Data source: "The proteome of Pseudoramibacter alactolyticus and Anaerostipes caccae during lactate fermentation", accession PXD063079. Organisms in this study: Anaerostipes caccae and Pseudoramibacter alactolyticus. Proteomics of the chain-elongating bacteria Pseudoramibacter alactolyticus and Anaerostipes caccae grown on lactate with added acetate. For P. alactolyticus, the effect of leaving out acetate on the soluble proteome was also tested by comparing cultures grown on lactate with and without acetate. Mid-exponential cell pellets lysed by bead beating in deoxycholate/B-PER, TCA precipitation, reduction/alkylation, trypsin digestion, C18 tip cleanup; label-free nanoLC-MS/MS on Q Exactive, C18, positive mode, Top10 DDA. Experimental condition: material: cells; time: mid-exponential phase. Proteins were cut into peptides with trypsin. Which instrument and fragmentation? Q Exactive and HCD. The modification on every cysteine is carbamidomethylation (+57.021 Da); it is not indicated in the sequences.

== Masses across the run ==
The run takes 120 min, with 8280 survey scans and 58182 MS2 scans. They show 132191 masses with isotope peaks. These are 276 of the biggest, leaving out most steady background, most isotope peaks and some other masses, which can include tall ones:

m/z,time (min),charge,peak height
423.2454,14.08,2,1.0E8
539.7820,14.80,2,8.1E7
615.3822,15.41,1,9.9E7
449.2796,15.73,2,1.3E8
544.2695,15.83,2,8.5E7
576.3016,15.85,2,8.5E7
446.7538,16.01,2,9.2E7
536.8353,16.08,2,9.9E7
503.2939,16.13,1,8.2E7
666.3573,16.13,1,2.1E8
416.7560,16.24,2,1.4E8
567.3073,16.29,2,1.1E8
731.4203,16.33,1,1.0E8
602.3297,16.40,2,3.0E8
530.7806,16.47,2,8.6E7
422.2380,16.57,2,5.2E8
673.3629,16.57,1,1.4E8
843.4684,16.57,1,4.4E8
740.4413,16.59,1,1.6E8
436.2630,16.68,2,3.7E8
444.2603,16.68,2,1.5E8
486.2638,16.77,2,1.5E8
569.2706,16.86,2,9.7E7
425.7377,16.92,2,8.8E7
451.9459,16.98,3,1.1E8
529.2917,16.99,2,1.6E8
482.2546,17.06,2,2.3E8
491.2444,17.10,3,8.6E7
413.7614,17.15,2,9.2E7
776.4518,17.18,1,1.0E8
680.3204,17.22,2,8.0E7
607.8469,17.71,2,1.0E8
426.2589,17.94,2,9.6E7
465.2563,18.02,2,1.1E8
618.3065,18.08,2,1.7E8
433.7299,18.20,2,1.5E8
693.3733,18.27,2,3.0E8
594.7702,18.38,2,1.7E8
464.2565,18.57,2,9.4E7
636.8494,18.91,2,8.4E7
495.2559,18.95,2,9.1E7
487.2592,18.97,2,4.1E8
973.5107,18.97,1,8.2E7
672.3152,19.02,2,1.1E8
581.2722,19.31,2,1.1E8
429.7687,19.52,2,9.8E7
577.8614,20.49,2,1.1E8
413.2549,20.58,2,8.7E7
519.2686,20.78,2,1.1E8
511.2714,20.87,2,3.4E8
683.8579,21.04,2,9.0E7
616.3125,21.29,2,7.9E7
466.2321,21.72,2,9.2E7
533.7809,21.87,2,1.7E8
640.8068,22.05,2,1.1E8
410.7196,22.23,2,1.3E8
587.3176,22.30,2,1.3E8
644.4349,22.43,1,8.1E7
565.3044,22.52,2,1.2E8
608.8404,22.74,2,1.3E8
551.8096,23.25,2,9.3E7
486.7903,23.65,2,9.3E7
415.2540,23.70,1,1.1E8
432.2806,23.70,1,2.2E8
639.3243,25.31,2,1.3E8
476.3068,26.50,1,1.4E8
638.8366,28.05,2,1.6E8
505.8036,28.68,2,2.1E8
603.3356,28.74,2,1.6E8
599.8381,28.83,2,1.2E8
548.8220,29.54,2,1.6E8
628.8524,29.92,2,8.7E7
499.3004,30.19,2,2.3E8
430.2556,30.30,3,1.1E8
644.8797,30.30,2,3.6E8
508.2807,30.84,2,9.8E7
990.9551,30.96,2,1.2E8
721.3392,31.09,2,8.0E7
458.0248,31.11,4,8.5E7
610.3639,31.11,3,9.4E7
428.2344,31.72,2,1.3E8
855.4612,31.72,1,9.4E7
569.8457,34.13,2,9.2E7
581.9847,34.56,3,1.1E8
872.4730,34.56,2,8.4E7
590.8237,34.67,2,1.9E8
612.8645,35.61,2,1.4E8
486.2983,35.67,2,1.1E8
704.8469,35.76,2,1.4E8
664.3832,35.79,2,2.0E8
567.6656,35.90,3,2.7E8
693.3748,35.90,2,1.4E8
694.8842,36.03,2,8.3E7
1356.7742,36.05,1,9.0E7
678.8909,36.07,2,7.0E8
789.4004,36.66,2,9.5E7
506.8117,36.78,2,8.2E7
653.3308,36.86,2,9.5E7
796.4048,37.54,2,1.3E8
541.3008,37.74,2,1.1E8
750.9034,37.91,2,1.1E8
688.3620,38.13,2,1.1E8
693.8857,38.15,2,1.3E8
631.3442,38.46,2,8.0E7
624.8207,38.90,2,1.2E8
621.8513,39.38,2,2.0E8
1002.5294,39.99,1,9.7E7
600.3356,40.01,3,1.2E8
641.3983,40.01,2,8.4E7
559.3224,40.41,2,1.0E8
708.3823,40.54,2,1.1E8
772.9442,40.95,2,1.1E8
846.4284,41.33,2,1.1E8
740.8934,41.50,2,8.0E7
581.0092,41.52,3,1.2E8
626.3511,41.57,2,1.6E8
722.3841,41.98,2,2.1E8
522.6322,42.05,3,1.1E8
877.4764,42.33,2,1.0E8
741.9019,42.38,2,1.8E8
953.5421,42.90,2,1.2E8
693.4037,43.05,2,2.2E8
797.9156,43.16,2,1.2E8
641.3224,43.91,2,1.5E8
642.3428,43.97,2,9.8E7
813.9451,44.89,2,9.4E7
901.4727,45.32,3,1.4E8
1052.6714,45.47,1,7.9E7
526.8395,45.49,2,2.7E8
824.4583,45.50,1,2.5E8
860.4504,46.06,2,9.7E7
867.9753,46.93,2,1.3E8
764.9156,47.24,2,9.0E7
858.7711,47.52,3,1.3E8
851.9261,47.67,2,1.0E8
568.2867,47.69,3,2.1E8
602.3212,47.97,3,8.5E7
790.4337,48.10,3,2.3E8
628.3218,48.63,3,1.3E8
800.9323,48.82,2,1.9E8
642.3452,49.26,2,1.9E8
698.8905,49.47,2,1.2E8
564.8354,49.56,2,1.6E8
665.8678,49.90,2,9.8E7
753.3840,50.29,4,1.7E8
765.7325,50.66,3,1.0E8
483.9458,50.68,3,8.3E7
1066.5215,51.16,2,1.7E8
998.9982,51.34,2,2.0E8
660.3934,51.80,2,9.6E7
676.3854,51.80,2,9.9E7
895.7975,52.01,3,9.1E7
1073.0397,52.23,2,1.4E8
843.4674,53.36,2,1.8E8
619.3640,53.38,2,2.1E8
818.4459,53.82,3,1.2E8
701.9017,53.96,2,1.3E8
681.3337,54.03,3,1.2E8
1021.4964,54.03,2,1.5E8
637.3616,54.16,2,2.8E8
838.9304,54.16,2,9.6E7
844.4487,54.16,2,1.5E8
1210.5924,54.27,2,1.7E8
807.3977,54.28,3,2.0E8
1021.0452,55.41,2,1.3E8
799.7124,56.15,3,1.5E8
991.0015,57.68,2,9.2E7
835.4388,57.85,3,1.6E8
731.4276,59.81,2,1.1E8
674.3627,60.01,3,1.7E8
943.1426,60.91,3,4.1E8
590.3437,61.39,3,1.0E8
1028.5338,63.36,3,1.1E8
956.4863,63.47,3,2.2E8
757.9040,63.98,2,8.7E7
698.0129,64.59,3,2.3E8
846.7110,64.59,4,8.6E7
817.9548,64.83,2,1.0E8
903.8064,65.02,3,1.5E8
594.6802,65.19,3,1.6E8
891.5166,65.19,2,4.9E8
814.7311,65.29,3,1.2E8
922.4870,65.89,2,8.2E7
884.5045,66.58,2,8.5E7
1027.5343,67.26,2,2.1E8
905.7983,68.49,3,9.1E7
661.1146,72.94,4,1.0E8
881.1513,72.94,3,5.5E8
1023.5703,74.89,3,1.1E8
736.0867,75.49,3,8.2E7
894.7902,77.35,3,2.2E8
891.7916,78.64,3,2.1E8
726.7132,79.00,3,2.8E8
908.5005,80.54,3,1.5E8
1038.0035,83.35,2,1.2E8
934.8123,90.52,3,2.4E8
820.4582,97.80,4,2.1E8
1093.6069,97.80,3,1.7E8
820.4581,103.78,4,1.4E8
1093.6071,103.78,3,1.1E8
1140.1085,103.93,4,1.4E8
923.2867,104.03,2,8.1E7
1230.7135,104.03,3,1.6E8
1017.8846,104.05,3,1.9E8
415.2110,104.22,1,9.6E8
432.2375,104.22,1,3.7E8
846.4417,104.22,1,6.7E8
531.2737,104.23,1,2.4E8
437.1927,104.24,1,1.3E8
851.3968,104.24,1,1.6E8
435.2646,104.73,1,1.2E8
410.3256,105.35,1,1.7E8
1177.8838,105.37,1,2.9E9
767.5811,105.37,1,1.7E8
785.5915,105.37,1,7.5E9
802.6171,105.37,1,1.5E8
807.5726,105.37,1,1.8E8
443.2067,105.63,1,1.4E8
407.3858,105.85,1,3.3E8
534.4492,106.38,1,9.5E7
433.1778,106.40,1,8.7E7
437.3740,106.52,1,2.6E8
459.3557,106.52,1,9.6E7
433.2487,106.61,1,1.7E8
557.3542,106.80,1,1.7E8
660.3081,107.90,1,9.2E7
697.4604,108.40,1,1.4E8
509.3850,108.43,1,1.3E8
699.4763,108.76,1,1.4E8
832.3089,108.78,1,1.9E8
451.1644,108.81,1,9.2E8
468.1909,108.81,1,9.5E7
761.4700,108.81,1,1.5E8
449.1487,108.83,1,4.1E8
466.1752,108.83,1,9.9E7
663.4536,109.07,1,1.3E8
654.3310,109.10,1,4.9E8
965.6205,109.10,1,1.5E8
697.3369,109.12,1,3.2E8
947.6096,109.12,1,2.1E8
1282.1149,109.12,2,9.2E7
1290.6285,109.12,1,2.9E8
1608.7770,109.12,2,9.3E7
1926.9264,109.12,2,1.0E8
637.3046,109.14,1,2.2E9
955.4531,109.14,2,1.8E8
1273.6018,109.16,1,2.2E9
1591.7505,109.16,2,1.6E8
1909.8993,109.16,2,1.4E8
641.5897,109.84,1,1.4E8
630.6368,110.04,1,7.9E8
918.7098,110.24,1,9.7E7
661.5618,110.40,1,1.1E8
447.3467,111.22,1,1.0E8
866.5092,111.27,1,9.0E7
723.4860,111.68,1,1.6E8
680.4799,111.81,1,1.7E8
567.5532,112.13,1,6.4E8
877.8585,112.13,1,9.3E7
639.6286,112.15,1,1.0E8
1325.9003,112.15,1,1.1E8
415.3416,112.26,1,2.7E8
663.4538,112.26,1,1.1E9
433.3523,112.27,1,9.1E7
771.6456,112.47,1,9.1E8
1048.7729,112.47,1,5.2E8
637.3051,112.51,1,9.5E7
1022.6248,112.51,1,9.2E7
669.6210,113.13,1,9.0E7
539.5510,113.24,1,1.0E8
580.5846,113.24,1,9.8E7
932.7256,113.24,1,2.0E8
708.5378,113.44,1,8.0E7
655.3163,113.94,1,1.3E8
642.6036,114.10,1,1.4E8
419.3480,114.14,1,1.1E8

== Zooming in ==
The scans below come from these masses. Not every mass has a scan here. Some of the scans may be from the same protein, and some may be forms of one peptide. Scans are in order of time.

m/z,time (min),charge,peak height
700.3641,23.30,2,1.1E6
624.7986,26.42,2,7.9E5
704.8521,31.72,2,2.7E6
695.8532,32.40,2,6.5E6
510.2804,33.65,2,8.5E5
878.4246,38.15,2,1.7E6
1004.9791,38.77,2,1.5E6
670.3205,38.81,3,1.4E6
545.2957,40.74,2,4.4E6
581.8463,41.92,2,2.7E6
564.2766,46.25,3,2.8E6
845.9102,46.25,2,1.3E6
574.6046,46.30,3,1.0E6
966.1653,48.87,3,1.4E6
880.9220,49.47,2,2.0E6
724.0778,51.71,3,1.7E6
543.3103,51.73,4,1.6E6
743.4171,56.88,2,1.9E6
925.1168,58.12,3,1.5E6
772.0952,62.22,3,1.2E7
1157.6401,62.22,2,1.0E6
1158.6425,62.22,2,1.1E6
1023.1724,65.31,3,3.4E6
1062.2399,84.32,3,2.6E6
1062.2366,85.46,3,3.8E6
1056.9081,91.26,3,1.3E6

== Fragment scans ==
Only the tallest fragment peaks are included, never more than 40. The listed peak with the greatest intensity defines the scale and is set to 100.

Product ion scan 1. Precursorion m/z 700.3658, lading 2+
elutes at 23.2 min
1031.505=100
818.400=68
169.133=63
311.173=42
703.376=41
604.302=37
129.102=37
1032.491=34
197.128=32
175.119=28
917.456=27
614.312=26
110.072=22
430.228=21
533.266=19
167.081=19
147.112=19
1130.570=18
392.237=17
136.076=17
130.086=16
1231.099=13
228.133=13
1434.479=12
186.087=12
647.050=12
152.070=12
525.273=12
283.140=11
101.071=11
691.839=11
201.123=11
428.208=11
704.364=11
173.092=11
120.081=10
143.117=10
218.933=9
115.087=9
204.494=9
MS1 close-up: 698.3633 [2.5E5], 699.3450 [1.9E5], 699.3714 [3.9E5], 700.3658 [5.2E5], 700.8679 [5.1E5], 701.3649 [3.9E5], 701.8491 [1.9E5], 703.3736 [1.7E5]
Marked peaks: 175.119 (y1 +R); 533.266 (y5); 604.302 (y6 +A); 703.376 (y7 +V); 818.400 (y8 +D); 917.456 (y9 +V); 1031.505 (y10 +N); 1130.570 (y11 +V); 614.312 (y12++ +P); 173.092 (b2 +AT); 691.839 (precursor-NH3++); 169.133 (internal PV-CO); 197.128 (internal PV); 428.208 (internal VNVD)
Assignment: ATPVNVDVAAASER
Chance of being right: 0.99
Protein: 4-phosphoerythronate dehydrogenase (pdxB, E6MIG6)

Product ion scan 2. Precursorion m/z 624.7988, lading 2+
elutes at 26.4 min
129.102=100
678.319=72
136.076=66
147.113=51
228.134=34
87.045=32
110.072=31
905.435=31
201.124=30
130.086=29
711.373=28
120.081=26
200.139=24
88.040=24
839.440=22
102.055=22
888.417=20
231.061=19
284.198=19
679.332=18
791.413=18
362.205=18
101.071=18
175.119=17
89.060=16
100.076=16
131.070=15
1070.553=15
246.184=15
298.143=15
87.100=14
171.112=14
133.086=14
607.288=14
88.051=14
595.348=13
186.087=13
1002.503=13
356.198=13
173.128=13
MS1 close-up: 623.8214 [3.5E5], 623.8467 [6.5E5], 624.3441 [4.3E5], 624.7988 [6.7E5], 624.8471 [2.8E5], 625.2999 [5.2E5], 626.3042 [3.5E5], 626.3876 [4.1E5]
Marked peaks: 147.113 (y1 +K); 362.205 (y3 +TN); 607.288 (y5 +NM); 678.319 (y6 +A); 791.413 (y7 +I); 231.061 (b2 +DD); 129.102 (y1-H2O); 130.086 (y1-NH3); 888.417 (y8-NH3); 88.040 (a1)
Assignment: DDINIANMTNK
Chance of being right: 0.99
Protein: D-3-phosphoglycerate dehydrogenase (pdxB, E6MGE4)

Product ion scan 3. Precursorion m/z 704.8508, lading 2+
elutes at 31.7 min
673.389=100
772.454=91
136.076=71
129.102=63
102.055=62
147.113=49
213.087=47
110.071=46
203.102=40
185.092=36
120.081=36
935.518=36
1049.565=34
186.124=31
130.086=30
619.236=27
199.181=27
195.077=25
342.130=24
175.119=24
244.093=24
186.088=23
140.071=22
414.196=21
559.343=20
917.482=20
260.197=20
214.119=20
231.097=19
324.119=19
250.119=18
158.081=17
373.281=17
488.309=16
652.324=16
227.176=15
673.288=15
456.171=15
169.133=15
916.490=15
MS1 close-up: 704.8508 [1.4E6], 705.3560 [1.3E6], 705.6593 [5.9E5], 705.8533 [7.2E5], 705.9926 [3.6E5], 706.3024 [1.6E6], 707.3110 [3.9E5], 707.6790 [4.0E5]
Marked peaks: 147.113 (y1 +K); 260.197 (y2 +L); 373.281 (y3 +L); 488.309 (y4 +D); 559.343 (y5 +A); 673.389 (y6 +N); 772.454 (y7 +V); 935.518 (y8 +Y); 1049.565 (y9 +N); 231.097 (b2 +ET); 129.102 (y1-H2O); 130.086 (y1-NH3); 213.087 (b2-H2O); 342.130 (b3-H2O); 456.171 (b4-H2O); 619.236 (b5-H2O); 102.055 (a1); 203.102 (a2); 186.088 (internal NA); 186.124 (internal VN-CO); 199.181 (internal LL-CO); 214.119 (internal VN); 227.176 (internal LL); 244.093 (internal EN); 414.196 (internal NADL); 136.076 (imm. Y)
Assignment: ETENYVNADLLK
Chance of being right: 0.99
Protein: D-3-phosphoglycerate dehydrogenase (pdxB, E6MGE4)

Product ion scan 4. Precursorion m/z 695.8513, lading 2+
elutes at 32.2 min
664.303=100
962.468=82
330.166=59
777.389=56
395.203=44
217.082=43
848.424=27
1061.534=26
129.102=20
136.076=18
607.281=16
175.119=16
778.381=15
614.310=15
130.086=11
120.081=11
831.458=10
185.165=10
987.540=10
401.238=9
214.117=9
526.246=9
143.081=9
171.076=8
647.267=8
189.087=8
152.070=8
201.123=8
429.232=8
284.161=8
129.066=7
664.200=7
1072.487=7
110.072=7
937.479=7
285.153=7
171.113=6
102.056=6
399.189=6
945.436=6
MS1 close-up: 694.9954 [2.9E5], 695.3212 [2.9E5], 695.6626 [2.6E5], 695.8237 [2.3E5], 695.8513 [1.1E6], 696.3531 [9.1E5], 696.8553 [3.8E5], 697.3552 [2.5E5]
Marked peaks: 175.119 (y1 +R); 395.203 (y3 +GY); 607.281 (y5 +PD); 664.303 (y6 +G); 777.389 (y7 +I); 848.424 (y8 +A); 962.468 (y9 +N); 1061.534 (y10 +V); 217.082 (b2 +TD); 330.166 (b3 +L); 429.232 (b4 +V); 614.310 (b6 +NA); 945.436 (y9-NH3); 526.246 (b5-NH3); 189.087 (a2); 401.238 (a4); 171.113 (internal IG); 214.117 (internal VN); 285.153 (internal VNA); 136.076 (imm. Y)
Assignment: TDLVNAIGPDGYR
Chance of being right: 0.99
Protein: Ribulose bisphosphate carboxylase large chain, catalytic domain protein (HMP0721_0955, E6MG22)

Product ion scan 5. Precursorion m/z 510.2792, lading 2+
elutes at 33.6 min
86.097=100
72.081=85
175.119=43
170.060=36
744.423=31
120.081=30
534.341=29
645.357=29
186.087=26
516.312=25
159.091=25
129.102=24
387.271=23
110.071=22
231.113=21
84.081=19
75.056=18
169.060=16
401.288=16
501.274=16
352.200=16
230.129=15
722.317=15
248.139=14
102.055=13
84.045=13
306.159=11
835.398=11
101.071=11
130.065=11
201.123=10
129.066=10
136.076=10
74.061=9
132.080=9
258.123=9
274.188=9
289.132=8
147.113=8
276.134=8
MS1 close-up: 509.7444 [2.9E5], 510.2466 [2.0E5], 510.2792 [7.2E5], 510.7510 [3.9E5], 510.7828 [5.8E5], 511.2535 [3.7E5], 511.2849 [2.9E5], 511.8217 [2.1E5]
Marked peaks: 175.119 (y1 +R); 401.288 (y3 +II); 516.312 (y4 +D); 645.357 (y5 +E); 744.423 (y6 +V); 276.134 (b2 +QF); 258.123 (b2-H2O); 101.071 (a1); 248.139 (a2); 501.274 (precursor-H2O++); 72.081 (imm. V); 84.045 (imm. E-H2O); 86.097 (imm. L/I); 102.055 (imm. E); 120.081 (imm. F)
Assignment: QFVEDIIR
Chance of being right: 0.99
Protein: 4-phosphoerythronate dehydrogenase (pdxB, E6MIG6)

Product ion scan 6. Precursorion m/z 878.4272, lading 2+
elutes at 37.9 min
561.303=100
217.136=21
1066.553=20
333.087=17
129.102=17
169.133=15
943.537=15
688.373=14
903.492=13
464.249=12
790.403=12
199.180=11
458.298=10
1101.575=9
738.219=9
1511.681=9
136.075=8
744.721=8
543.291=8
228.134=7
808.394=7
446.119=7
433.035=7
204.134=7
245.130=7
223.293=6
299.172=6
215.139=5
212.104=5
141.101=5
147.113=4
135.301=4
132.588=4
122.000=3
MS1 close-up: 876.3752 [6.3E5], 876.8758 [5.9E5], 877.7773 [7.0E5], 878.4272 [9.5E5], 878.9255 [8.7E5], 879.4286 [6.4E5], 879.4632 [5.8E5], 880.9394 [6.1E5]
Marked peaks: 147.113 (y1 +K); 204.134 (y2 +G); 464.249 (y4 +PY); 561.303 (y5 +P); 790.403 (y7 +TQ); 903.492 (y8 +L); 1066.553 (y9 +Y); 245.130 (b2 +IM); 129.102 (y1-H2O); 217.136 (a2); 215.139 (internal LT); 333.087 (internal GCD); 136.075 (imm. Y)
Assignment: IMGCDIYLTQPPYGK
Chance of being right: 0.99
Protein: Ribulose bisphosphate carboxylase large chain, catalytic domain protein (HMP0721_0955, E6MG22)

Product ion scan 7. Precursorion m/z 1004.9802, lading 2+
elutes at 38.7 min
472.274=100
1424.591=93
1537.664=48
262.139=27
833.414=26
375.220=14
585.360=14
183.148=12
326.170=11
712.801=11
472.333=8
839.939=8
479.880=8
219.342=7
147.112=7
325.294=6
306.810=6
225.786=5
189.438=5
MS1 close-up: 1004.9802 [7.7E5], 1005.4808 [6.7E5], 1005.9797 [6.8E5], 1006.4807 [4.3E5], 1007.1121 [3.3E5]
Marked peaks: 147.112 (y1 +K); 262.139 (y2 +D); 472.274 (y4 +PL); 585.360 (y5 +I); 375.220 (b3 +AFR); 833.414 (b7); 1424.591 (b12); 712.801 (b12++); 1537.664 (b13 +I); 326.170 (internal DIP)
Assignment: AFRETIDACMNDIPLDK
Chance of being right: 0.90
Protein: Ribulose bisphosphate carboxylase large chain, catalytic domain protein (HMP0721_0955, E6MG22)

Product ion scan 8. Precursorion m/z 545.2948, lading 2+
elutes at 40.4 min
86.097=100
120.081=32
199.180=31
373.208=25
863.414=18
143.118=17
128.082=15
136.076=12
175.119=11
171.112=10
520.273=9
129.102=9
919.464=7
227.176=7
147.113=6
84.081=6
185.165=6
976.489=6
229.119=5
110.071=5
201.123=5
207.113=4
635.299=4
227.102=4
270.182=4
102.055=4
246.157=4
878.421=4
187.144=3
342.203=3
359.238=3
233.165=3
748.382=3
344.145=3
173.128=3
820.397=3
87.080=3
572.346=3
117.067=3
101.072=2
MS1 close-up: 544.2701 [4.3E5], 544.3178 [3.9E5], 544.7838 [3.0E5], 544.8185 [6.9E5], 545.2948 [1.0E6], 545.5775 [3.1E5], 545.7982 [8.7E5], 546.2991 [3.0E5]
Marked peaks: 147.113 (y1 +K); 373.208 (y3 +PE); 520.273 (y4 +F); 635.299 (y5 +D); 748.382 (y6 +I); 863.414 (y7 +D); 976.489 (y8 +L); 227.176 (b2 +LL); 342.203 (b3 +D); 129.102 (y1-H2O); 199.180 (a2); 201.123 (internal LD-CO); 227.102 (internal PE); 229.119 (internal LD); 344.145 (internal DID); 84.081 (imm. K-NH3); 86.097 (imm. L/I); 102.055 (imm. E); 120.081 (imm. F)
Assignment: LLDIDFPEK
Chance of being right: 0.99
Protein: Ribulose bisphosphate carboxylase large chain, catalytic domain protein (HMP0721_0955, E6MG22)

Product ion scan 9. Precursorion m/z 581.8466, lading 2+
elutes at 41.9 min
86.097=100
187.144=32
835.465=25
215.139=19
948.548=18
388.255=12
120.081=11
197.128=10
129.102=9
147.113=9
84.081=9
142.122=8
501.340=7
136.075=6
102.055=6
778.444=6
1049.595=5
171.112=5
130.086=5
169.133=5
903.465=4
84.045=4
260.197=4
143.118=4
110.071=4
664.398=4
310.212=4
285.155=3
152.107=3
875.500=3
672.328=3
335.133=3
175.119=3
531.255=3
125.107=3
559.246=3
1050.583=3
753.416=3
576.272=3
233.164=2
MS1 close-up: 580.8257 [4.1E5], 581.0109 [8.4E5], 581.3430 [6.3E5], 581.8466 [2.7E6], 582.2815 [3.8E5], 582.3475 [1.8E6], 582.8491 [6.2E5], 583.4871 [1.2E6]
Marked peaks: 147.113 (y1 +K); 260.197 (y2 +L); 388.255 (y4 +GA); 501.340 (y5 +L); 664.398 (y6 +Y); 778.444 (y7 +N); 835.465 (y8 +G); 948.548 (y9 +L); 1049.595 (y10 +T); 215.139 (b2 +IT); 129.102 (y1-H2O); 130.086 (y1-NH3); 197.128 (b2-H2O); 310.212 (b3-H2O); 187.144 (a2); 143.118 (internal LG-CO); 171.112 (internal LG); 285.155 (internal LGN); 335.133 (internal GNY); 84.081 (imm. K-NH3); 86.097 (imm. L/I); 136.075 (imm. Y)
Assignment: ITLGNYLGALK
Chance of being right: 0.99
Protein: Tryptophan--tRNA ligase (trpS, B0MA28, Anaerostipes caccae)

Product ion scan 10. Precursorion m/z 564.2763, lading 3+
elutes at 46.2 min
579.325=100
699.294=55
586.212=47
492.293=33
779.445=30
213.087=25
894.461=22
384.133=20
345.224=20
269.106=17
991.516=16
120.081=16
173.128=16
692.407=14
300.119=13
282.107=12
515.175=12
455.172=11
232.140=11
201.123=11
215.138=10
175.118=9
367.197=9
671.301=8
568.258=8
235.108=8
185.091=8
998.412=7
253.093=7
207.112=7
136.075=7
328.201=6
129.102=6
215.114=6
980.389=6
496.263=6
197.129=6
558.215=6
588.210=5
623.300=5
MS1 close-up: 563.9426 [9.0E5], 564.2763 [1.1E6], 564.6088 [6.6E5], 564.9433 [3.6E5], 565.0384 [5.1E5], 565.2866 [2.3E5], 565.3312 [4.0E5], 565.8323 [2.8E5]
Marked peaks: 175.118 (y1 +R); 232.140 (y2 +G); 345.224 (y3 +I); 492.293 (y4 +F); 579.325 (y5 +S); 692.407 (y6 +L); 779.445 (y7 +S); 894.461 (y8 +D); 991.516 (y9 +P); 496.263 (y9++); 269.106 (b2 +MH); 384.133 (b3 +D); 515.175 (b4 +M); 586.212 (b5 +A); 699.294 (b6 +L); 998.412 (b9 +PDS); 215.114 (y2-NH3); 328.201 (y3-NH3); 980.389 (b9-H2O); 558.215 (a5); 671.301 (a6); 173.128 (internal SL-CO); 185.091 (internal PD-CO); 201.123 (internal SL); 207.112 (internal SF-CO); 213.087 (internal PD); 235.108 (internal SF); 253.093 (internal HD); 282.107 (internal PDS-H2O); 300.119 (internal PDS); 455.172 (internal HDMA); 120.081 (imm. F)
Assignment: MHDMALPDSLSFIGR isolated at M+1
Chance of being right: 0.99
Protein: D-3-phosphoglycerate dehydrogenase (pdxB, E6MGE4)

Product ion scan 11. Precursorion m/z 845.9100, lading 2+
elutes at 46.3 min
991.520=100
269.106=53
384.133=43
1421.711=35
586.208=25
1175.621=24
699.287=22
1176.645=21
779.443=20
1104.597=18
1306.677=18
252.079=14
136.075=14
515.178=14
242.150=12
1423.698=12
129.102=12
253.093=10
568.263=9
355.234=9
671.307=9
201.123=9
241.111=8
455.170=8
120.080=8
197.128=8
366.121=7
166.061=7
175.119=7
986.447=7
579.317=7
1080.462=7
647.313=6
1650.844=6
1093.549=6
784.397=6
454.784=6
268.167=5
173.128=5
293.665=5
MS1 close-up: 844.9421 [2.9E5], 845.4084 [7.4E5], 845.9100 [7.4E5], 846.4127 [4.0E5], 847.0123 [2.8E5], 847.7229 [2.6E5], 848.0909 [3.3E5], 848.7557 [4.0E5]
Marked peaks: 175.119 (y1 +R); 579.317 (y5); 779.443 (y7 +SL); 991.520 (y9 +PD); 1104.597 (y10 +L); 1175.621 (y11 +A); 1306.677 (y12 +M); 1421.711 (y13 +D); 269.106 (b2 +MH); 384.133 (b3 +D); 515.178 (b4 +M); 586.208 (b5 +A); 699.287 (b6 +L); 366.121 (b3-H2O); 241.111 (a2); 173.128 (internal SL-CO); 201.123 (internal SL); 253.093 (internal HD); 455.170 (internal HDMA); 120.080 (imm. F)
Assignment: MHDMALPDSLSFIGR isolated at M+1
Chance of being right: 0.99
Protein: D-3-phosphoglycerate dehydrogenase (pdxB, E6MGE4)

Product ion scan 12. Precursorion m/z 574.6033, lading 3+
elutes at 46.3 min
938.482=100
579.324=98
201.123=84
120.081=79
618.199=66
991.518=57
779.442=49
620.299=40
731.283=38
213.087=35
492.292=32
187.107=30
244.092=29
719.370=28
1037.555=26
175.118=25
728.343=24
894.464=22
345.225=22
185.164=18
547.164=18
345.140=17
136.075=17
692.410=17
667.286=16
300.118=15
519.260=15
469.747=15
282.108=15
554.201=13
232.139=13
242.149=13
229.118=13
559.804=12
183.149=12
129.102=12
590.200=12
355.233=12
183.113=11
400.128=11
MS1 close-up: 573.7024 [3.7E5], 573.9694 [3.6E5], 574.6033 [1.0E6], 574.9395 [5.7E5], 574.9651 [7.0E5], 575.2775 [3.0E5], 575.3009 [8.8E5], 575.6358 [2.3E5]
Marked peaks: 175.118 (y1 +R); 232.139 (y2 +G); 345.225 (y3 +I); 492.292 (y4 +F); 579.324 (y5 +S); 692.410 (y6 +L); 779.442 (y7 +S); 894.464 (y8 +D); 991.518 (y9 +P); 400.128 (b3 +M[Oxidation]HD); 547.164 (b4 +M[Oxidation]); 618.199 (b5 +A); 731.283 (b6 +L); 554.201 (b5-CH4SO); 667.286 (b6-CH4SO); 183.113 (internal SL-H2O); 201.123 (internal SL); 213.087 (internal PD); 282.108 (internal PDS-H2O); 300.118 (internal PDS); 120.081 (imm. F)
Assignment: M[Oxidation]HDM[Oxidation]ALPDSLSFIGR
Chance of being right: 0.99
Protein: D-3-phosphoglycerate dehydrogenase (pdxB, E6MGE4)

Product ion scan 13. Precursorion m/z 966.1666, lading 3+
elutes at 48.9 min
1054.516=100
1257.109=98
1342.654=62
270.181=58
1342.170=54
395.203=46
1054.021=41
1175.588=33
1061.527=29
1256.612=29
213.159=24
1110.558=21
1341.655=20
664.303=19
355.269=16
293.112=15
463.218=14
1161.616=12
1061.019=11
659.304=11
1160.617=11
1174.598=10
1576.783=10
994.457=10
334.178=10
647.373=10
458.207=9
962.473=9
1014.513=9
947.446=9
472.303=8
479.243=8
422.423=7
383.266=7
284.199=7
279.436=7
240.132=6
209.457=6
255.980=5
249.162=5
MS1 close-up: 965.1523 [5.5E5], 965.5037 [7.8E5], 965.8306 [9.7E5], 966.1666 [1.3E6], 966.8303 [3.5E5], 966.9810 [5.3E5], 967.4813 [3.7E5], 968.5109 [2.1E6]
Marked peaks: 395.203 (y3 +GYR); 664.303 (y6 +GPD); 962.473 (y9 +NAI); 1061.527 (y10 +V); 1174.598 (y11 +L); 1061.019 (y19++); 1110.558 (y20++ +V); 1256.612 (y22++ +YE); 1341.655 (y24++ +GI); 213.159 (b2 +VI); 270.181 (b3 +G); 383.266 (b4 +I); 355.269 (a4); 284.199 (internal IGI); 334.178 (internal GIY); 463.218 (internal GIYE); 1257.109 (y22++ M+1)
Assignment: VIGIYEVPAYENRTDLVNAIGPDGYR isolated at M+2
Chance of being right: 0.85
Protein: Ribulose bisphosphate carboxylase large chain, catalytic domain protein (HMP0721_0955, E6MG22)

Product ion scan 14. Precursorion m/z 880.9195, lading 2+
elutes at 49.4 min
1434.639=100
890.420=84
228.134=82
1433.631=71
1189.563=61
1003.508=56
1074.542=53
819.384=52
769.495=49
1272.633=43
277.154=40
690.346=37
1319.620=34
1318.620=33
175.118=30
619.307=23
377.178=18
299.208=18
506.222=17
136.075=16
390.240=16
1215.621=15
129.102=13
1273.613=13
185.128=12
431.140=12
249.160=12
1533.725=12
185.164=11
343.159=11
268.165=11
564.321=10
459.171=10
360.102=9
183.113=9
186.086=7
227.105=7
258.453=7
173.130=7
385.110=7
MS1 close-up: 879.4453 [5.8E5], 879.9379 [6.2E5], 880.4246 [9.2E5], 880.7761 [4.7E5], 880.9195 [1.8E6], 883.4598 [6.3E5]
Marked peaks: 175.118 (y1 +R); 377.178 (y3 +SD); 506.222 (y4 +E); 619.307 (y5 +L); 690.346 (y6 +A); 819.384 (y7 +E); 890.420 (y8 +A); 1003.508 (y9 +L); 1074.542 (y10 +A); 1189.563 (y11 +D); 1318.620 (y12 +E); 1433.631 (y13 +D); 228.134 (b3 +GGL); 185.128 (internal AL); 360.102 (internal DED); 431.140 (internal DEDA); 459.171 (internal VDED); 1319.620 (y12 M+1); 1434.639 (y13 M+1)
Assignment: GGLVDEDALAEALESDR isolated at M+1
Chance of being right: 0.99
Protein: D-3-phosphoglycerate dehydrogenase (pdxB, E6MGE4)

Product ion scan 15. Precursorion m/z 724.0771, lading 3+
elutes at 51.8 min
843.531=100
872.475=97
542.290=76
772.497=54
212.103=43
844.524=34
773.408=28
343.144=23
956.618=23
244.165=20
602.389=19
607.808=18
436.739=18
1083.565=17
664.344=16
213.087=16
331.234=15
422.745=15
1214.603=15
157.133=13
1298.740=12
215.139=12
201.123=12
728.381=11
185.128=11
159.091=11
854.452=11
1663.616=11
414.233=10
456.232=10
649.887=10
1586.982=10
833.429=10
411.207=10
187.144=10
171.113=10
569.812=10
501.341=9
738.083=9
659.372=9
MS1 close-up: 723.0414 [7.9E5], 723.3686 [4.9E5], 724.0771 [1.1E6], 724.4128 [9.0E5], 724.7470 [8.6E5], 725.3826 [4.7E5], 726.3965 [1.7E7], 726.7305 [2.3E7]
Marked peaks: 331.234 (y3 +LAK); 501.341 (y5 +AV); 602.389 (y6 +T); 772.497 (y8 +GI); 843.531 (y9 +A); 956.618 (y10 +I); 1298.740 (y13 +PNM); 649.887 (y13++); 215.139 (b2 +IT); 659.372 (b6); 773.408 (b7 +N); 872.475 (b8 +V); 436.739 (b8++); 1083.565 (b10 +PN); 542.290 (b10++); 1214.603 (b11 +M); 607.808 (b11++); 664.344 (b12++ +I); 728.381 (b14++ +AG); 201.123 (y2-NH3); 187.144 (a2); 157.133 (internal IA-CO); 171.113 (internal VA); 185.128 (internal IA); 212.103 (internal PN); 343.144 (internal PNM)
Assignment: ITVAHHNVPNMIAGITAVLAK
Chance of being right: 0.99
Protein: D-3-phosphoglycerate dehydrogenase (pdxB, E6MGE4)

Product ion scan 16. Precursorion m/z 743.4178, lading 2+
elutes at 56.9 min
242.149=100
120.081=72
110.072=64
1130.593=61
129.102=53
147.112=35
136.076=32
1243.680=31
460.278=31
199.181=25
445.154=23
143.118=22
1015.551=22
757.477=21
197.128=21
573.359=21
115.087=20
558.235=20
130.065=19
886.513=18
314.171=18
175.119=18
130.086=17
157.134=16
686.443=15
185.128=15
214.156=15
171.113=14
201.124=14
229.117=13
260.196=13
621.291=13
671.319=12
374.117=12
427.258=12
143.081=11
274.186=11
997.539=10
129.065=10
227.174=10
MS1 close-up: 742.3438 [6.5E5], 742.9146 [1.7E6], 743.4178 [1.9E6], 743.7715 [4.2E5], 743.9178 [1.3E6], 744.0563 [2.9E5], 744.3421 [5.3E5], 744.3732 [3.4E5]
Marked peaks: 147.112 (y1 +K); 260.196 (y2 +L); 460.278 (y4 +EA); 573.359 (y5 +I); 686.443 (y6 +I); 757.477 (y7 +A); 886.513 (y8 +E); 1015.551 (y9 +E); 1130.593 (y10 +D); 1243.680 (y11 +L); 129.065 (b2 +GA); 242.149 (b3 +I); 129.102 (y1-H2O); 130.086 (y1-NH3); 997.539 (y9-H2O); 214.156 (a3); 157.134 (internal AI-CO); 185.128 (internal AI); 199.181 (internal IL-CO); 201.124 (internal LD-CO); 227.174 (internal IL); 229.117 (internal LD); 314.171 (internal EAI); 374.117 (internal DEE); 445.154 (internal DEEA)
Assignment: GAILDEEAIIEALK isolated at M+1
Chance of being right: 0.99
Protein: 4-phosphoerythronate dehydrogenase (pdxB, E6MIG6)

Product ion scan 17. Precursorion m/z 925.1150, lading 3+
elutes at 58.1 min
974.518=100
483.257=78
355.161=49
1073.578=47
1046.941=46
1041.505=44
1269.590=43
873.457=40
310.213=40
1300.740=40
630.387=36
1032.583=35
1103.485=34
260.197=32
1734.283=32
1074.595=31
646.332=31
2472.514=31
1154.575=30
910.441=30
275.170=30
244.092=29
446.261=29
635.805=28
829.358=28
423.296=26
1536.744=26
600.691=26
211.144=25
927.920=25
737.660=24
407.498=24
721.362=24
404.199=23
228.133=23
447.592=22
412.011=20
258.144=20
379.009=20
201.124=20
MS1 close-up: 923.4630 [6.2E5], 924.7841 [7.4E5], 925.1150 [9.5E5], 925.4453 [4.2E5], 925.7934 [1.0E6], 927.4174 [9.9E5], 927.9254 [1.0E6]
Marked peaks: 260.197 (y2 +LK); 446.261 (y4 +AD); 630.387 (y6 +AI); 873.457 (y8 +DQ); 974.518 (y9 +T); 1073.578 (y10 +V); 646.332 (b6); 910.441 (b8 +YT); 1154.575 (b10 +MI); 1269.590 (b11 +D)
Assignment: NKGQFAYTMIDVDSEVTDQAIADLK isolated at M+1
Chance of being right: 0.90
Protein: D-3-phosphoglycerate dehydrogenase (pdxB, E6MGE4)

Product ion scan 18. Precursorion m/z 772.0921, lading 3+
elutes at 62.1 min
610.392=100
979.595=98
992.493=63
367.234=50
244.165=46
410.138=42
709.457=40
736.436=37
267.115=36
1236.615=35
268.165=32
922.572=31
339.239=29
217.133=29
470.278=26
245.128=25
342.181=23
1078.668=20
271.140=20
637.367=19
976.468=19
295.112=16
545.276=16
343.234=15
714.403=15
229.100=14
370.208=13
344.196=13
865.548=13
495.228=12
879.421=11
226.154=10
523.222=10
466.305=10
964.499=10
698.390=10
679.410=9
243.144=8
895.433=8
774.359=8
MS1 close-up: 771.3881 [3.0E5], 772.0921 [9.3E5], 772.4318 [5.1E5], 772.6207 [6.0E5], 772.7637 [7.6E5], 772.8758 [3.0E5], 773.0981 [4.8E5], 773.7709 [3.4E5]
Marked peaks: 244.165 (y2 +PK); 343.234 (y3 +V); 610.392 (y6 +PGL); 709.457 (y7 +V); 865.548 (y9 +GV); 922.572 (y10 +G); 979.595 (y11 +G); 1078.668 (y12 +V); 295.112 (b2 +MY); 410.138 (b3 +D); 523.222 (b4 +I); 992.493 (b8); 545.276 (b9++ +P); 1236.615 (b10 +F); 226.154 (y2-H2O); 267.115 (a2); 495.228 (a4); 964.499 (a8); 217.133 (internal PF-CO); 229.100 (internal PM); 245.128 (internal PF); 268.165 (internal PGL); 271.140 (internal VGGG); 339.239 (internal IKP); 344.196 (internal PFV); 367.234 (internal VPGL); 470.278 (internal IKPM)
Assignment: MYDIKPMLPFVGGGVVPGLVPK
Chance of being right: 0.99
Protein: Ribulose bisphosphate carboxylase large chain, catalytic domain protein (HMP0721_0955, E6MG22)

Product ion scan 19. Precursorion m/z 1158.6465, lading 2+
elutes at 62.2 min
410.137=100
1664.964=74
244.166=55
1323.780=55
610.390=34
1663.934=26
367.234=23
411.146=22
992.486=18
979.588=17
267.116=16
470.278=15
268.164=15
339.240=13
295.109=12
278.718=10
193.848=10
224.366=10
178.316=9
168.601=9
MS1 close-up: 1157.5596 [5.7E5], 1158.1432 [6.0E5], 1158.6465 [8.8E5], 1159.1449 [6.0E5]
Marked peaks: 244.166 (y2 +PK); 610.390 (y6); 979.588 (y11); 1663.934 (y17); 295.109 (b2 +MY); 410.137 (b3 +D); 992.486 (b8); 267.116 (a2); 268.164 (internal PGL); 339.240 (internal IKP); 367.234 (internal VPGL); 470.278 (internal IKPM)
Assignment: MYDIKPMLPFVGGGVVPGLVPK isolated at M+2
Chance of being right: 0.90
Protein: Ribulose bisphosphate carboxylase large chain, catalytic domain protein (HMP0721_0955, E6MG22)

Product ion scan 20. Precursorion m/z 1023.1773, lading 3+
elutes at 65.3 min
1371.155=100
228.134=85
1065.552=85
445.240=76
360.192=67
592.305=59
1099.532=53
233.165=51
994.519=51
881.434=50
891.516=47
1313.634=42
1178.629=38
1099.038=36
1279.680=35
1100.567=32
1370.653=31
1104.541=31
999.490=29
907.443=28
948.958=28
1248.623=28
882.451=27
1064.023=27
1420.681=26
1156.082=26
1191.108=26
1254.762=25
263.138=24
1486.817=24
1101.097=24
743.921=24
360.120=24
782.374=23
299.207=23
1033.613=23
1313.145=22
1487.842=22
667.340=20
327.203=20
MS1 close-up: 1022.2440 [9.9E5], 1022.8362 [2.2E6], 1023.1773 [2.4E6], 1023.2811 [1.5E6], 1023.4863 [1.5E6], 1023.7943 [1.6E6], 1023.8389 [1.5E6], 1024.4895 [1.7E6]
Marked peaks: 445.240 (y4); 592.305 (y5 +F); 907.443 (y8 +VTD); 1099.038 (y20++); 1191.108 (y22++ +AL); 1248.623 (y23++ +D); 1313.145 (y24++ +E); 1370.653 (y25++ +D); 228.134 (b3 +GGL); 327.203 (b4 +V); 299.207 (a4); 1099.532 (y20++ M+1); 1371.155 (y25++ M+1)
Assignment: GGLVDEDALAEALESDRLAAYVTDFPSNK isolated at M+1
Chance of being right: 0.90
Protein: D-3-phosphoglycerate dehydrogenase (pdxB, E6MGE4)

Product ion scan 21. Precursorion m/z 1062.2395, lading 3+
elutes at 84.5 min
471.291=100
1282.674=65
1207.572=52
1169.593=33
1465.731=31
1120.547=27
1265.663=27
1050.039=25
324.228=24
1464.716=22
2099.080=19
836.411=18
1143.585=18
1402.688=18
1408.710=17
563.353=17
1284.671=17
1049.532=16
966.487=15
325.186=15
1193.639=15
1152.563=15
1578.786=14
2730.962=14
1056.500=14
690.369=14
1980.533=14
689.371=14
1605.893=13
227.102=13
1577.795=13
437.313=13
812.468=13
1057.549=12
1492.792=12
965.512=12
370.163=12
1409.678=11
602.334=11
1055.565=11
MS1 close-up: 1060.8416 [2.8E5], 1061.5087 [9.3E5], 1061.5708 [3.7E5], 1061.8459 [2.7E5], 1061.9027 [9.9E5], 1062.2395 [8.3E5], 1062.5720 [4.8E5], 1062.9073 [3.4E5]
Marked peaks: 471.291 (y4); 602.334 (y5 +M); 689.371 (y6 +S); 836.411 (y7 +M[Oxidation]); 1120.547 (y10 +GNI); 1207.572 (y11 +S); 1464.716 (y14 +GSI); 1577.795 (y15 +I); 812.468 (b8); 1055.565 (b10 +EN); 1169.593 (b11 +N); 1282.674 (b12 +L); 1492.792 (b14 +PL); 1605.893 (b15 +L); 1143.585 (y11-CH4SO); 1152.563 (b11-NH3); 1265.663 (b12-NH3); 324.228 (internal LPL); 325.186 (internal NLP); 437.313 (internal LPLL); 690.369 (y6 M+1); 1465.731 (y14 M+1); 1578.786 (y15 M+1)
Assignment: IGFPVANIENNLPLLIGSISGNIM[Oxidation]SMPNLK isolated at M+2
Chance of being right: 0.90
Protein: Ribulose bisphosphate carboxylase large chain, catalytic domain protein (HMP0721_0955, E6MG22)

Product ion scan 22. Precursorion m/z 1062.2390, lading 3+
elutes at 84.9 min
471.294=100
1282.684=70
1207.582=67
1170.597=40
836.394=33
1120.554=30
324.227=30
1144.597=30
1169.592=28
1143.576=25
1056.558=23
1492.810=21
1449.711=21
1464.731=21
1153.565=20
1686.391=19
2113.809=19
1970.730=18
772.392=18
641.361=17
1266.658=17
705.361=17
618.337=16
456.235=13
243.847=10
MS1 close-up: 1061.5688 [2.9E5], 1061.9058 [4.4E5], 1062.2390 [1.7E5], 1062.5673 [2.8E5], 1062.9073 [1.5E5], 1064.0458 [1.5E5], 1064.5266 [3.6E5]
Marked peaks: 471.294 (y4); 618.337 (y5 +M[Oxidation]); 705.361 (y6 +S); 836.394 (y7 +M); 1120.554 (y10 +GNI); 1207.582 (y11 +S); 1464.731 (y14 +GSI); 1169.592 (b11); 1282.684 (b12 +L); 1492.810 (b14 +PL); 641.361 (y6-CH4SO); 1056.558 (y10-CH4SO); 324.227 (internal LPL); 1170.597 (b11 M+1)
Assignment: IGFPVANIENNLPLLIGSISGNIMSM[Oxidation]PNLK isolated at M+2
Chance of being right: 0.90
Protein: Ribulose bisphosphate carboxylase large chain, catalytic domain protein (HMP0721_0955, E6MG22)

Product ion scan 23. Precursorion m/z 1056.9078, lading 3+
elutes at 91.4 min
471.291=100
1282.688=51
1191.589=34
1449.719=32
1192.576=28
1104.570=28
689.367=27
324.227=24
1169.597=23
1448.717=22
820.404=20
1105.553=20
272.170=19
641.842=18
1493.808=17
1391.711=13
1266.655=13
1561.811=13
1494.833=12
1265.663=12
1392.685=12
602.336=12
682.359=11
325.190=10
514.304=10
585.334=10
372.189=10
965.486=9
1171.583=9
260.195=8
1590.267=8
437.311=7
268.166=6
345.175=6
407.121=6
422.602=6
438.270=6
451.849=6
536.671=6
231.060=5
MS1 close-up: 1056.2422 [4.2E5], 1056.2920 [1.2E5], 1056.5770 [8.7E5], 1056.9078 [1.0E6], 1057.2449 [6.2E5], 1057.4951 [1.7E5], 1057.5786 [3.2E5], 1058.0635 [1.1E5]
Marked peaks: 260.195 (y2 +LK); 471.291 (y4 +PN); 602.336 (y5 +M); 689.367 (y6 +S); 820.404 (y7 +M); 1104.570 (y10 +GNI); 1191.589 (y11 +S); 1391.711 (y13 +SI); 1448.717 (y14 +G); 1561.811 (y15 +I); 514.304 (b5); 585.334 (b6 +A); 1169.597 (b11); 1282.688 (b12 +L); 682.359 (b7-NH3); 1265.663 (b12-NH3); 268.166 (internal PVA); 324.227 (internal LPL); 325.190 (internal NLP); 372.189 (internal ISGN); 437.311 (internal LPLL); 438.270 (internal NLPL); 1449.719 (y14 M+1)
Assignment: IGFPVANIENNLPLLIGSISGNIMSMPNLK isolated at M+2
Chance of being right: 0.90
Protein: Ribulose bisphosphate carboxylase large chain, catalytic domain protein (HMP0721_0955, E6MG22)

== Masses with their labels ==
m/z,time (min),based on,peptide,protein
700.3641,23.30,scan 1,ATPVNVDVAAASER,pdxB
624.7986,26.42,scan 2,DDINIANMTNK,pdxB
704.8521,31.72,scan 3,ETENYVNADLLK,pdxB
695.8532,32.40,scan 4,TDLVNAIGPDGYR,"Ribulose bisphosphate carboxylase large chain, catalytic domain protein (E6MG22)"
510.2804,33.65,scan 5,QFVEDIIR,pdxB
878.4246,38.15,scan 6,IMGCDIYLTQPPYGK,"Ribulose bisphosphate carboxylase large chain, catalytic domain protein (E6MG22)"
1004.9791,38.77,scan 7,AFRETIDACMNDIPLDK,"Ribulose bisphosphate carboxylase large chain, catalytic domain protein (E6MG22)"
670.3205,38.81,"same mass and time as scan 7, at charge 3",AFRETIDACMNDIPLDK,"Ribulose bisphosphate carboxylase large chain, catalytic domain protein (E6MG22)"
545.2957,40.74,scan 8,LLDIDFPEK,"Ribulose bisphosphate carboxylase large chain, catalytic domain protein (E6MG22)"
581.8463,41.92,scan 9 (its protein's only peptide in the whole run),ITLGNYLGALK,trpS (rests on one peptide)
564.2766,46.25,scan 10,MHDMALPDSLSFIGR isolated at M+1,pdxB
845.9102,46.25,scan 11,MHDMALPDSLSFIGR isolated at M+1,pdxB
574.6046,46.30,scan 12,M[Oxidation]HDM[Oxidation]ALPDSLSFIGR,pdxB
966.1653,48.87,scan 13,VIGIYEVPAYENRTDLVNAIGPDGYR isolated at M+2,"Ribulose bisphosphate carboxylase large chain, catalytic domain protein (E6MG22)"
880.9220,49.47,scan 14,GGLVDEDALAEALESDR isolated at M+1,pdxB
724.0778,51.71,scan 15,ITVAHHNVPNMIAGITAVLAK,pdxB
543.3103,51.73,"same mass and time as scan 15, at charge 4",ITVAHHNVPNMIAGITAVLAK,pdxB
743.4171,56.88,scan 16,GAILDEEAIIEALK isolated at M+1,pdxB
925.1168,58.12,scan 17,NKGQFAYTMIDVDSEVTDQAIADLK isolated at M+1,pdxB
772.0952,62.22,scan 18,MYDIKPMLPFVGGGVVPGLVPK,"Ribulose bisphosphate carboxylase large chain, catalytic domain protein (E6MG22)"
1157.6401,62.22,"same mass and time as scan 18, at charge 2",MYDIKPMLPFVGGGVVPGLVPK,"Ribulose bisphosphate carboxylase large chain, catalytic domain protein (E6MG22)"
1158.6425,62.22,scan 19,MYDIKPMLPFVGGGVVPGLVPK isolated at M+2,"Ribulose bisphosphate carboxylase large chain, catalytic domain protein (E6MG22)"
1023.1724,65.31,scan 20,GGLVDEDALAEALESDRLAAYVTDFPSNK isolated at M+1,pdxB
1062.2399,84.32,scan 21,IGFPVANIENNLPLLIGSISGNIM[Oxidation]SMPNLK isolated at M+2,"Ribulose bisphosphate carboxylase large chain, catalytic domain protein (E6MG22)"
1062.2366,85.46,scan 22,IGFPVANIENNLPLLIGSISGNIMSM[Oxidation]PNLK isolated at M+2,"Ribulose bisphosphate carboxylase large chain, catalytic domain protein (E6MG22)"
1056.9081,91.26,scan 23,IGFPVANIENNLPLLIGSISGNIMSMPNLK isolated at M+2,"Ribulose bisphosphate carboxylase large chain, catalytic domain protein (E6MG22)"

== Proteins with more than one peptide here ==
- Scans 1, 5 and 16: 3 peptides of 4-phosphoerythronate dehydrogenase (pdxB, E6MIG6). These scans cover residues 77-90, 263-276 and 326-333 of its 346 residues.
- Scans 2, 3, 10, 11, 12, 14, 15, 17 and 20: 7 peptides of D-3-phosphoglycerate dehydrogenase (pdxB, E6MGE4). These scans cover residues 43-57, 207-218, 232-260 and 321-377 of its 389 residues.
- Scans 4, 6, 7, 8, 13, 18, 19, 21, 22 and 23: 7 peptides of Ribulose bisphosphate carboxylase large chain, catalytic domain protein (HMP0721_0955, E6MG22). These scans cover residues 73-98, 104-142, 318-332, 351-372 and 402-418 of its 448 residues.